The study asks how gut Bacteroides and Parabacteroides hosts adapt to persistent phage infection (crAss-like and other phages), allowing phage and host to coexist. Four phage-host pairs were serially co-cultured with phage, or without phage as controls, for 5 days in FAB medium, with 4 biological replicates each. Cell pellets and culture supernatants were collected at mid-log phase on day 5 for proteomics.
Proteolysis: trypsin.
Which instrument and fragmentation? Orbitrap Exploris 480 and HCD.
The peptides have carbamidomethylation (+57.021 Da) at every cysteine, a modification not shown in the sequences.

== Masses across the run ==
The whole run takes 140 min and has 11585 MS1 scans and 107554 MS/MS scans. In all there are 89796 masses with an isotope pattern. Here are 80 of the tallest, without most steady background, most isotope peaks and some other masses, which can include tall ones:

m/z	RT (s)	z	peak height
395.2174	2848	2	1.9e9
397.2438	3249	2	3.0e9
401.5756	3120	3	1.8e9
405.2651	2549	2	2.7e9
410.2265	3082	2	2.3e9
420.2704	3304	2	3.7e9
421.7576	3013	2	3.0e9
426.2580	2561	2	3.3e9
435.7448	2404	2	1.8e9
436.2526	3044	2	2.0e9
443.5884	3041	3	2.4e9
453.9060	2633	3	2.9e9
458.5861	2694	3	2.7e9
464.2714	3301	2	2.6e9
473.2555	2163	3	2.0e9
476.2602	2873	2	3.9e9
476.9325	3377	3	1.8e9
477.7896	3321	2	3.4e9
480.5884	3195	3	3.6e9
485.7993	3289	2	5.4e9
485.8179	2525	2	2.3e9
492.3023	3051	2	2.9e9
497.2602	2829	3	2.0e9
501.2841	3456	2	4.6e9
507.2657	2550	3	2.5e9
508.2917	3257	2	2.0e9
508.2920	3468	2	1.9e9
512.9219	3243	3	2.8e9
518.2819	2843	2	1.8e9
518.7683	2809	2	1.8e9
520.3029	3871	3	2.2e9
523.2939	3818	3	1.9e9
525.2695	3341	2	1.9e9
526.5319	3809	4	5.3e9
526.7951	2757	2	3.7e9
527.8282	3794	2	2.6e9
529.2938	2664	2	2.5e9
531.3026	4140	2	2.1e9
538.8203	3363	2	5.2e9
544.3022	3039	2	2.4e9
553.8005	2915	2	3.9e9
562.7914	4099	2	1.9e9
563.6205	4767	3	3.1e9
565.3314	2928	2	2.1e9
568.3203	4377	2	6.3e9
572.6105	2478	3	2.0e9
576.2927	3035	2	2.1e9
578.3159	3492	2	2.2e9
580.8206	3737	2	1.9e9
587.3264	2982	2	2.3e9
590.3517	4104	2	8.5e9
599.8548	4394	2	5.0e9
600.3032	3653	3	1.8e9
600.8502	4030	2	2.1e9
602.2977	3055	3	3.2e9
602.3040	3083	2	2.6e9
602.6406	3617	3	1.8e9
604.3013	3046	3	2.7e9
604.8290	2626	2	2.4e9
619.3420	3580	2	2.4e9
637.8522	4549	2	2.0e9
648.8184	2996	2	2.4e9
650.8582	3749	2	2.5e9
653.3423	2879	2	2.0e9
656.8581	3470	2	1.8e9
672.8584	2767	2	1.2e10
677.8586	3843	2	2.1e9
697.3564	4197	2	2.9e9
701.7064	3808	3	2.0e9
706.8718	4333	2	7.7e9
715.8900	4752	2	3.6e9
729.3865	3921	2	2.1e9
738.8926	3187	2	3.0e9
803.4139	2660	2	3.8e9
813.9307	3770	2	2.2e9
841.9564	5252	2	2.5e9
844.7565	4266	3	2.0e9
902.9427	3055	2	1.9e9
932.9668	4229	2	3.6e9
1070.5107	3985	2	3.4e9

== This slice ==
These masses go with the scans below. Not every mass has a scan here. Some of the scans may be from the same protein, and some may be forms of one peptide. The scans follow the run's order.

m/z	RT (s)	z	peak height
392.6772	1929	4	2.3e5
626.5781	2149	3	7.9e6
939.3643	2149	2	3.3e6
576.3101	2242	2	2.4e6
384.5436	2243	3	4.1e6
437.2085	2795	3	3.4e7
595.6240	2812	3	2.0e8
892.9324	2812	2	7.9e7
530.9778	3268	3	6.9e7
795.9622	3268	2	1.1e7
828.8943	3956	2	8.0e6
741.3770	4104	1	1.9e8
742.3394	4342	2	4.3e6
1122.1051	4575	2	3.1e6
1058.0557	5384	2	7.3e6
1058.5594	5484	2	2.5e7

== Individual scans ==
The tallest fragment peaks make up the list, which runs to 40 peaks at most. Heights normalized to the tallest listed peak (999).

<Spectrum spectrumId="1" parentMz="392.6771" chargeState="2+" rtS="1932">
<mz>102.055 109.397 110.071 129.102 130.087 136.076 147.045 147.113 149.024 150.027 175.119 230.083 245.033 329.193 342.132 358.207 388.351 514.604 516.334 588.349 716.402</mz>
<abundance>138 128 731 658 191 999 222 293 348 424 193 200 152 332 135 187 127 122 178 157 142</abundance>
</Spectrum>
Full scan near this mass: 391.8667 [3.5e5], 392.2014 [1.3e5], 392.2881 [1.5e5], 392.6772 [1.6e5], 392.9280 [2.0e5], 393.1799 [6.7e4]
Proposed peptide: unknown

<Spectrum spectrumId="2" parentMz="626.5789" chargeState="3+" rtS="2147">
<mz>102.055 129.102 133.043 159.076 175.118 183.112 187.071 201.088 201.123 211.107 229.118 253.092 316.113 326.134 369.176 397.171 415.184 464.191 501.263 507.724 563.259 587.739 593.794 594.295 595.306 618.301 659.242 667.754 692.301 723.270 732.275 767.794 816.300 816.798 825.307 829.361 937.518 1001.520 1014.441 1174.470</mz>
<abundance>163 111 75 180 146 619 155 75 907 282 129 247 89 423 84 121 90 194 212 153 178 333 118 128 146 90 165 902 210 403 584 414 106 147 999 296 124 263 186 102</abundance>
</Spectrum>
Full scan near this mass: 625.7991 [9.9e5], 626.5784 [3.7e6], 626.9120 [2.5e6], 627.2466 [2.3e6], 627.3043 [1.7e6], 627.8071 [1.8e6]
Proposed peptide: EVDAECCGQHEVCER
Confidence: confident
Peaks accounted for: a1 (102.06) | immonium C(cam) (133.04) | int DA-CO (159.08) | y1 (175.12) | int DA (187.07) | int AE (201.09) | a2 (201.12) | b2-H2O (211.11) | b2 (229.12) | int DAE (316.11) | b3-H2O (326.13) | b4-H2O (397.17) | b4 (415.18) | y3 (464.19) | y8++ (507.72) | y4 (563.26) | y9++ (587.74) | y10-NH3++ (659.24) | y10++ (667.75) | y5 (692.30) | y11-H2O++ (723.27) | y11++ (732.28) | y12++ (767.79) | y13-H2O++ (816.30) | y13-NH3++ (816.80) | y13++ (825.31) | y6 (829.36) | y8 (1014.44) | y9 (1174.47)

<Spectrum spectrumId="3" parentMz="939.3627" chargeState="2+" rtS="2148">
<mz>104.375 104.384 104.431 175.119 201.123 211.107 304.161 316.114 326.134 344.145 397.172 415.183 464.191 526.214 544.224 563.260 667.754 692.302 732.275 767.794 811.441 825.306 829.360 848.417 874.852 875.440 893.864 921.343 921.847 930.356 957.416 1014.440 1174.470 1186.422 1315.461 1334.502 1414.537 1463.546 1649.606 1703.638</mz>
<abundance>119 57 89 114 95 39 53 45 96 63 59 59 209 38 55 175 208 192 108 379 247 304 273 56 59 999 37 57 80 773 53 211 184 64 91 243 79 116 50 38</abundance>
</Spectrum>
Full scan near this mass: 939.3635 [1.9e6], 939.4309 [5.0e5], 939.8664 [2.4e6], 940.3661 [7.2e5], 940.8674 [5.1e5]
The same neutral mass as scan 2, at another charge and at about the same time. Shared peaks include scan 2's y5, y6, y8, y9, y10++, y11++, y12++ and y13++.
Proposed peptide: EVDAECCGQHEVCER
Confidence: confident
Peaks accounted for: y1 (175.12) | a2 (201.12) | b2-H2O (211.11) | y2 (304.16) | int DAE (316.11) | b3-H2O (326.13) | b3 (344.15) | b4-H2O (397.17) | b4 (415.18) | y3 (464.19) | b5-H2O (526.21) | b5 (544.22) | y4 (563.26) | y10++ (667.75) | y5 (692.30) | y11++ (732.28) | y12++ (767.79) | y13++ (825.31) | y6 (829.36) | parent-H2O++ (930.36) | y7 (957.42) | y8 (1014.44) | y9 (1174.47) | b10 (1186.42) | b11 (1315.46) | y10 (1334.50) | b12 (1414.54) | y11 (1463.55) | y13 (1649.61)

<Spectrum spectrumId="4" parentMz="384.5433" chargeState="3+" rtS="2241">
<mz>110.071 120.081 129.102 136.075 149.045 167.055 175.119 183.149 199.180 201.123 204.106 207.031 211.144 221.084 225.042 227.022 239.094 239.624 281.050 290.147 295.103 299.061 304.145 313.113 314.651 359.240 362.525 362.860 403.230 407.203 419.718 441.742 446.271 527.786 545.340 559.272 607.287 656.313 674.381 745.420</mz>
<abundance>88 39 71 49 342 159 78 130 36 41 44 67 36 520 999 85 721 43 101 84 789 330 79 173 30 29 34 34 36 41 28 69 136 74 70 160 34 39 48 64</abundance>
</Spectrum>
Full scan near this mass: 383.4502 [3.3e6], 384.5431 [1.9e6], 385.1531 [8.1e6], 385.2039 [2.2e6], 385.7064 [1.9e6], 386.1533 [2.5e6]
Proposed peptide: PTAHAEVSAIR
Confidence: fairly confident
Peaks accounted for: immonium H (110.07) | y1 (175.12) | b4++ (204.11) | b5++ (239.62) | b6++ (304.15) | y3 (359.24) | b4 (407.20) | y8++ (441.74) | y4 (446.27) | y10++ (527.79) | y5 (545.34) | b6 (607.29) | y6 (674.38) | y7 (745.42)

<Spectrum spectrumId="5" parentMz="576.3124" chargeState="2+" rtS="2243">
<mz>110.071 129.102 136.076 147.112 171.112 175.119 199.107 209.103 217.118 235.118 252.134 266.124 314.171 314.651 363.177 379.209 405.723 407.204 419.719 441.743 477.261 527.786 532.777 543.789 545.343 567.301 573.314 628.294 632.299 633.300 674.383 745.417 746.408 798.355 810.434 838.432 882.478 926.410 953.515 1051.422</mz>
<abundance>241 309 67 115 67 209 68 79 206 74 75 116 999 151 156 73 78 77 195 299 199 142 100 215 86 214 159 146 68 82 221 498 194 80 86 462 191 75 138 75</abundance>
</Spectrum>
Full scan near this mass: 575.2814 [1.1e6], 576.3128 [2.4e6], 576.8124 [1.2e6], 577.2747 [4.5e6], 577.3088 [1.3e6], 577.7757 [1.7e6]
The same neutral mass as scan 4, at another charge and at about the same time. Shared peaks include that scan's b4, y1, y5, y6, y7, y8++ and y10++.
Proposed peptide: PTAHAEVSAIR
Confidence: confident
Peaks accounted for: immonium H (110.07) | a2 (171.11) | y1 (175.12) | b2 (199.11) | b3-H2O (252.13) | a4 (379.21) | b4 (407.20) | y8++ (441.74) | y9++ (477.26) | y10++ (527.79) | y5 (545.34) | parent-H2O++ (567.30) | y6 (674.38) | y7 (745.42) | y8 (882.48) | y9 (953.52)

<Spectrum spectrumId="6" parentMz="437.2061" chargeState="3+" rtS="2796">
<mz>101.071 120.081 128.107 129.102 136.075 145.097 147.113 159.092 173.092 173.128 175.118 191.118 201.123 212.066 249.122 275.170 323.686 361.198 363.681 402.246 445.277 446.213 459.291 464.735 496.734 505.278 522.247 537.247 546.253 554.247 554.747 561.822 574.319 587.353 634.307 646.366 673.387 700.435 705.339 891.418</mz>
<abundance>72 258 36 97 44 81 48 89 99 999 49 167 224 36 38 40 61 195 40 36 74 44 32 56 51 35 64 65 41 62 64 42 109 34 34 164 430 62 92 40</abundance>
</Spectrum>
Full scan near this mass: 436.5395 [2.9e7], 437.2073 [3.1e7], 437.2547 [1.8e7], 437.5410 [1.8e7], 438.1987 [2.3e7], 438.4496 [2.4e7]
Proposed peptide: AFEAWADKEDK
Confidence: confident
Peaks accounted for: immonium F (120.08) | y1-H2O (129.10) | y1 (147.11) | immonium W (159.09) | a2 (191.12) | y7++ (446.21) | y9-H2O++ (537.25) | y9++ (546.25) | y5 (634.31) | y6 (705.34) | y7 (891.42)
Probable second peptide in the scan: TALQLAAGK [z=2] - b2 (173.09) | y3 (275.17) | y5 (459.29) | y6 (587.35) | y7 (700.44)

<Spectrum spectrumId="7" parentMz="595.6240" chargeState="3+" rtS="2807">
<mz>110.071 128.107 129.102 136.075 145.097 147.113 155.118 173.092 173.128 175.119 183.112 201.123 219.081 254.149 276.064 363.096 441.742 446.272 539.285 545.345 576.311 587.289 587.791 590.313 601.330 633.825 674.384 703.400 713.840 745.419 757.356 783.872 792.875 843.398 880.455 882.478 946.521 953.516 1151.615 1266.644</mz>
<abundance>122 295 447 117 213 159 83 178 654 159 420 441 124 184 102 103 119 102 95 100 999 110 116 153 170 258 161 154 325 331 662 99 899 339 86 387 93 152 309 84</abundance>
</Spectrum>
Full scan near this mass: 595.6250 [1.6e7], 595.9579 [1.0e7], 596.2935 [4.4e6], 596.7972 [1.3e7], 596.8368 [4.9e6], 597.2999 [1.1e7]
Relative to scan 5, the neutral mass is about 633.24 Da heavier. The peaks in common include that scan's y1, y5, y6, y7, y8, y8++ and y9.
Proposed peptide: VTASCDPTAHAEVSAIR
Confidence: confident
Peaks accounted for: immonium H (110.07) | int TA-CO (145.10) | int TA (173.09) | a2 (173.13) | y1 (175.12) | b2-H2O (183.11) | b2 (201.12) | b3-H2O (254.15) | int CD (276.06) | int SCD (363.10) | y8++ (441.74) | y4 (446.27) | y5 (545.35) | y11++ (576.31) | y12++ (633.83) | y6 (674.38) | y13++ (713.84) | y7 (745.42) | y14++ (757.36) | y15-H2O++ (783.87) | y15++ (792.88) | y16++ (843.40) | y8 (882.48) | y9 (953.52) | y11 (1151.62) | y12 (1266.64)

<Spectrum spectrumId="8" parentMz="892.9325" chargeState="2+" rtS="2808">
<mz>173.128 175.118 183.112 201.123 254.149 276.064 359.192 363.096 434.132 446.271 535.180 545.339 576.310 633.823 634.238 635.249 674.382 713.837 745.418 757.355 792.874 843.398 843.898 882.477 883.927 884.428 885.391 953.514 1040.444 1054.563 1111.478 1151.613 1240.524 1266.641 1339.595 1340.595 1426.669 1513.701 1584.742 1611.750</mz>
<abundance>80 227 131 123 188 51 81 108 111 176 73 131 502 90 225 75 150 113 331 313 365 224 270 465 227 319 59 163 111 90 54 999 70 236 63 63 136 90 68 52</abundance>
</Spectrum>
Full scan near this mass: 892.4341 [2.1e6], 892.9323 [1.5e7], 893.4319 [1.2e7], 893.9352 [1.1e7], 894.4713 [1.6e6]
The same neutral mass as scan 7, at another charge and at about the same time. Shared peaks include scan 7's y11, y11++, y12, y12++, y13++, y14++, y15++ and y16++.
Proposed peptide: VTASCDPTAHAEVSAIR
Confidence: confident
Peaks accounted for: a2 (173.13) | y1 (175.12) | b2-H2O (183.11) | b2 (201.12) | b3-H2O (254.15) | int CD (276.06) | b4 (359.19) | int SCD (363.10) | int ASCD (434.13) | y4 (446.27) | y5 (545.34) | y11++ (576.31) | y12++ (633.82) | y6 (674.38) | y13++ (713.84) | y7 (745.42) | y14++ (757.36) | y15++ (792.87) | y16++ (843.40) | y16++ 13C (843.90) | y8 (882.48) | parent-H2O++ (883.93) | parent-H2O++ 13C (884.43) | y9 (953.51) | b10 (1040.44) | y10 (1054.56) | b11 (1111.48) | y11 (1151.61) | b12 (1240.52) | y12 (1266.64) | b13 (1339.60) | b13 13C (1340.60) | y13 (1426.67) | y14 (1513.70) | y15 (1584.74)

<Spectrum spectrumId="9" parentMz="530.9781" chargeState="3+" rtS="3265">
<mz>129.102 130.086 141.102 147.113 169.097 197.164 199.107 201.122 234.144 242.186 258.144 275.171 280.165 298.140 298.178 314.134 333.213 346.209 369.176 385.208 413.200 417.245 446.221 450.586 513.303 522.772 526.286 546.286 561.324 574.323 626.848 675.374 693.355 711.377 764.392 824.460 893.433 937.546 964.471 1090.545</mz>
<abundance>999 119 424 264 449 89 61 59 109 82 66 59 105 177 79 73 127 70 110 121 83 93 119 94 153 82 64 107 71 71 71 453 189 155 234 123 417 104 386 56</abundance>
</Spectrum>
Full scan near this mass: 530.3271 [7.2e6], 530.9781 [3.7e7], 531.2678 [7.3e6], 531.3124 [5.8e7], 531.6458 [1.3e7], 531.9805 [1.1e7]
Proposed peptide: KLPSEVLLHNEAIK
Confidence: confident
Peaks accounted for: y1-H2O (129.10) | y1-NH3 (130.09) | y1 (147.11) | b2 (242.19) | int LPS-H2O (280.17) | int LPS (298.18) | int PSE (314.13) | int PSEV (413.20) | y12+++ (450.59) | int PSEVL (526.29) | y5 (574.32) | y11++ (626.85) | y12++ (675.37) | y6 (711.38) | y7 (824.46) | y8 (937.55)

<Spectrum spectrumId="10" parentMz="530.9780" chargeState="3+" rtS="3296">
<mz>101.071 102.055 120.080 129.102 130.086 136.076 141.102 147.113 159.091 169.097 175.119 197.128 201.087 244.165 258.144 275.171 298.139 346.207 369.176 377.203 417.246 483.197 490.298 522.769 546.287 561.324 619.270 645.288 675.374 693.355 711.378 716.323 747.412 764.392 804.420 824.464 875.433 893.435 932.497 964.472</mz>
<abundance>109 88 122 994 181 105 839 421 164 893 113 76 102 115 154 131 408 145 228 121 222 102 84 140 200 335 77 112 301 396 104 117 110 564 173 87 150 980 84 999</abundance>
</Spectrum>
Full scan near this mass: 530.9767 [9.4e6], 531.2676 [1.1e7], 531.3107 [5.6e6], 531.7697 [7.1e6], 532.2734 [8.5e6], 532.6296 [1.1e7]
Same precursor as scan 9. Shared peaks include that scan's y1, y6, y7 and y12++.
Proposed peptide: KLPSEVLLHNEAIK
Confidence: fairly confident
Peaks accounted for: immonium E (102.06) | y1-H2O (129.10) | y1-NH3 (130.09) | y1 (147.11) | y12++ (675.37) | y6-H2O (693.36) | y6 (711.38) | y7 (824.46)

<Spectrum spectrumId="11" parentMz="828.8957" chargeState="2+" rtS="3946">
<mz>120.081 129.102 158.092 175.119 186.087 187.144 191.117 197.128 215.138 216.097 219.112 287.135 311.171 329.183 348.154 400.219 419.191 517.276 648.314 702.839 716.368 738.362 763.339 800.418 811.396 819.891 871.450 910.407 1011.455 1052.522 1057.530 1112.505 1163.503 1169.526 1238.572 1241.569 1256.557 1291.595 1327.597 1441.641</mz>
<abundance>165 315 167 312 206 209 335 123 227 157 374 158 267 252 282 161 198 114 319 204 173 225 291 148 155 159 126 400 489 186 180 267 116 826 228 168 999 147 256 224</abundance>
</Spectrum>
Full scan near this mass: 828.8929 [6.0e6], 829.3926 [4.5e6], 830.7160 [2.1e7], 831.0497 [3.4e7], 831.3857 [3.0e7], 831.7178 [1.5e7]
Proposed peptide: AFEAWADKEDKIAY
Confidence: fairly confident
Peaks accounted for: immonium F (120.08) | a2 (191.12) | b2 (219.11) | b3 (348.15) | b4 (419.19) | b12++ (702.84) | y6 (738.36) | parent-H2O++ (819.89) | y9 (1052.52) | b10 (1163.50) | b11 (1291.60)
Probable second peptide in the scan: LTNASGTTFDMNIDR [z=2] - y1 (175.12) | b2 (215.14) | b3 (329.18) | b4 (400.22) | y5 (648.31) | y6 (763.34) | y7 (910.41) | y8 (1011.46) | y9 (1112.51) | y10 (1169.53) | y11 (1256.56) | y12 (1327.60) | y13 (1441.64)

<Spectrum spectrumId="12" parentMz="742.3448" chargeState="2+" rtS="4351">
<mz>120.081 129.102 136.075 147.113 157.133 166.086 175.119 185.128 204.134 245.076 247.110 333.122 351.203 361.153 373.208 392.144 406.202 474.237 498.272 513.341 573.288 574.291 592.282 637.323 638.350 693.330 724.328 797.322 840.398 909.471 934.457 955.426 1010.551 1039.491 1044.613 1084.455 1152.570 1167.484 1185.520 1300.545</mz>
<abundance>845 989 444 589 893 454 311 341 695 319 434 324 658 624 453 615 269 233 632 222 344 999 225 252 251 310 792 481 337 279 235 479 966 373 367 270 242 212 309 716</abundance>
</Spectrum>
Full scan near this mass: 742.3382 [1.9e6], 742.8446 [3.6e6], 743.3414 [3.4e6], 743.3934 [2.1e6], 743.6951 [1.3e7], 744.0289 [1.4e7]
Proposed peptide: YPTM(ox)SNSIQGDVR
Confidence: doubtful
Next best: GYSWNEMVEAIGK (doubtful)
More than one sequence is compatible with the scan.
Fragments explained for the leading candidate: immonium Y (136.08) | y1 (175.12) | y5 (574.29) | b7 (797.32)
Probable second peptide in the scan: AIDTEDFTWGSSR [z=2] - b2 (185.13) | y4 (406.20) | y5 (592.28) | y6 (693.33) | y7 (840.40) | y8 (955.43) | y10 (1185.52) | y11 (1300.55)

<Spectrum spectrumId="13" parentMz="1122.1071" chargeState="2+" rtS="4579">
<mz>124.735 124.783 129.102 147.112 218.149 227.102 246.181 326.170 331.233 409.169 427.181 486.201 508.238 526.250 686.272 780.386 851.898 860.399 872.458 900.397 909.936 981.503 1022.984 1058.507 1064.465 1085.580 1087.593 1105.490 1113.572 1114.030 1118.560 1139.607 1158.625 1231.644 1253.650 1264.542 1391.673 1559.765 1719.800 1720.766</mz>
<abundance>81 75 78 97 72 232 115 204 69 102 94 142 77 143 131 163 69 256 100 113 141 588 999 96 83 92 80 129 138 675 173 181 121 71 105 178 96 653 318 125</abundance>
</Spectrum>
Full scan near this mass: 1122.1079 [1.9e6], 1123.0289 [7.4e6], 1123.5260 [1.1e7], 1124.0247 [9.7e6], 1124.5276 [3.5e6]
Proposed peptide: KAIELSTENVANGGGPFGAVIAK
Confidence: fairly confident
Peaks accounted for: y1-H2O (129.10) | y1 (147.11) | y2 (218.15) | y3 (331.23) | b10 (1085.58) | y12 (1087.59) | y13 (1158.63)
Probable second peptide in the scan: EAPEVCPACLHPQAYFEVK [z=2] - y2 (246.18) | b4 (427.18) | b5 (526.25) | y8 (981.50) | y9 (1118.56) | y10 (1231.64) | b11 (1264.54) | y11 (1391.67) | y13 (1559.77) | y14 (1719.80)

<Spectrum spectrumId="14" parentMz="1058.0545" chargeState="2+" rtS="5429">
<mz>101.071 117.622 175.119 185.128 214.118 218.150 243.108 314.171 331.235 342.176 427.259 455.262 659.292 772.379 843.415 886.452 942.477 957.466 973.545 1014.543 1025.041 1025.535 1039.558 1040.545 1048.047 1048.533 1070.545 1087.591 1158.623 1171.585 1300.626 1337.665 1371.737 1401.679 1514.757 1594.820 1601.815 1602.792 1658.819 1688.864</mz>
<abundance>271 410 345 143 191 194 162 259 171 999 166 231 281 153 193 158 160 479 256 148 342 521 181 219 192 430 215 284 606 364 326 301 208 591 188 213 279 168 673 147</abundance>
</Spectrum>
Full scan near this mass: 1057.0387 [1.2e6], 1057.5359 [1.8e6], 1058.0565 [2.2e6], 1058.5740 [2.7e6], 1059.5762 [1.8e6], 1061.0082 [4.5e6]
Relative to scan 13, this peptide measures about 128.11 Da lighter. The peaks in common include that scan's y2, y3, y12 and y13.
Proposed peptide: AIELSTENVANGGGPFGAVIAK
Confidence: fairly confident
Peaks accounted for: b2 (185.13) | y2 (218.15) | int ANG (243.11) | b3 (314.17) | y3 (331.24) | b4 (427.26) | y11 (973.55) | y12 (1087.59) | y13 (1158.62) | y15 (1371.74) | y17 (1601.82) | y18 (1688.86)
Probable second peptide in the scan: VNQIGSLTETLNAIEM(ox)AHR [z=2] - y1 (175.12) | b2 (214.12) | b3 (342.18) | b4 (455.26) | y5 (659.29) | y6 (772.38) | y7 (843.42) | y9 (1070.55) | y10 (1171.59) | y11 (1300.63) | y12 (1401.68) | y13 (1514.76) | y15 (1658.82)

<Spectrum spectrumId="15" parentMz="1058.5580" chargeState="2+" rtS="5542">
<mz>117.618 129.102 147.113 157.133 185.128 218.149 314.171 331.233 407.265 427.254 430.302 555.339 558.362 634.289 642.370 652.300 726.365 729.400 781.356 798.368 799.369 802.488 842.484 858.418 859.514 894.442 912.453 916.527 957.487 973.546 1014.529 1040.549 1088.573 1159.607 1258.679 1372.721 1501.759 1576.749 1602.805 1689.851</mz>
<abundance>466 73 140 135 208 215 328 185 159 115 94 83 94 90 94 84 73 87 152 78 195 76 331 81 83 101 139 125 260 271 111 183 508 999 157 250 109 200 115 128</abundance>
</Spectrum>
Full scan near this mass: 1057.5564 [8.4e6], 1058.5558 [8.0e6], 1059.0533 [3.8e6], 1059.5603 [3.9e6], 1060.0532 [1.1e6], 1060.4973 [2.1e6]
Relative to scan 14, the neutral mass is about 1.01 Da heavier. The peaks in common include that scan's b2, b3, b4, y2, y3 and y11. Moved by the same mass: that scan's y13 to 1159.61, y15 to 1372.72, y17 to 1602.81, y18 to 1689.85.
Proposed peptide: AIELSTENVAN(deam)GGGPFGAVIAK
Confidence: fairly confident
Peaks accounted for: y1-H2O (129.10) | y1 (147.11) | a2 (157.13) | b2 (185.13) | y2 (218.15) | b3 (314.17) | y3 (331.23) | b4 (427.25) | y4 (430.30) | y6 (558.36) | b7-H2O (726.37) | y8 (802.49) | b8 (858.42) | y10 (916.53) | b9 (957.49) | y11 (973.55) | y12 (1088.57) | y13 (1159.61) | y14 (1258.68) | y15 (1372.72) | y16 (1501.76) | y17 (1602.81) | y18 (1689.85)

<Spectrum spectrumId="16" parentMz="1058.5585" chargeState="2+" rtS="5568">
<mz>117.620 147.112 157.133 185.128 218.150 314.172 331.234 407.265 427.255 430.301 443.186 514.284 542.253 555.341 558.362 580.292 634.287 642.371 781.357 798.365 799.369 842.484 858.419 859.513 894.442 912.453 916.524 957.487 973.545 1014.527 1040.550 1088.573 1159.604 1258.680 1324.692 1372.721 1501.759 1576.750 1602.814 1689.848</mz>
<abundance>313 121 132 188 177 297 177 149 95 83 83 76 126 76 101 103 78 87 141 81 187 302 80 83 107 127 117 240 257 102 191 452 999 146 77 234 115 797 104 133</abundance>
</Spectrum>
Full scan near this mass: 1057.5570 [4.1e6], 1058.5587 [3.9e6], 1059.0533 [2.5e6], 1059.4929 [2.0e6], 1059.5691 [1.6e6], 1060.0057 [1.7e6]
The same precursor as scan 15 and at about the same time. The peaks in common include scan 15's y11, y12, y13, y14, y15, y16, y17 and y18.
Proposed peptide: AIELSTENVAN(deam)GGGPFGAVIAK
Confidence: fairly confident
Peaks accounted for: y1 (147.11) | a2 (157.13) | b2 (185.13) | y2 (218.15) | b3 (314.17) | y3 (331.23) | b4 (427.26) | y4 (430.30) | b5 (514.28) | y6 (558.36) | y9-NH3 (842.48) | b8 (858.42) | y10 (916.52) | b9 (957.49) | y11 (973.55) | y12 (1088.57) | y13 (1159.60) | y14 (1258.68) | y15 (1372.72) | y16 (1501.76) | y17 (1602.81) | y18 (1689.85)

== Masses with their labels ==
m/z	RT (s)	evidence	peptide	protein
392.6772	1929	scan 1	unassigned	-
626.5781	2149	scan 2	EVDAECCGQHEVCER	Phospholipase (A0A3E4KSF2)
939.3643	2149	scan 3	EVDAECCGQHEVCER	Phospholipase (A0A3E4KSF2)
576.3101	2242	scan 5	PTAHAEVSAIR	guaD
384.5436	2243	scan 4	PTAHAEVSAIR	guaD
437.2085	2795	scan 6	AFEAWADKEDK	guaD
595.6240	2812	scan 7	VTASCDPTAHAEVSAIR	guaD
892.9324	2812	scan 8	VTASCDPTAHAEVSAIR	guaD
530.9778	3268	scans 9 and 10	KLPSEVLLHNEAIK	guaD
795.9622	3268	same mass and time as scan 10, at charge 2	KLPSEVLLHNEAIK	guaD
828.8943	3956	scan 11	AFEAWADKEDKIAY	guaD
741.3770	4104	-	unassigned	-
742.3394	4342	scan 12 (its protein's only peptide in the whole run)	YPTM(ox)SNSIQGDVR (only a guess)	TonB-dependent receptor (A0A1H4E9V5), if the peptide is right (rests on one peptide)
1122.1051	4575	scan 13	KAIELSTENVANGGGPFGAVIAK	guaD
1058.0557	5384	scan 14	AIELSTENVANGGGPFGAVIAK	guaD
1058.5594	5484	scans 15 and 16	AIELSTENVAN(deam)GGGPFGAVIAK	guaD

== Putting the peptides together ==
- Scans 4, 5, 6, 7, 8, 9, 10, 11, 13, 14, 15 and 16: 7 peptides of Guanine deaminase (guaD, A0A6N2SRF5, Bacteroides intestinalis). These scans cover residues 9-31, 43-59 and 128-155 of its 155 residues.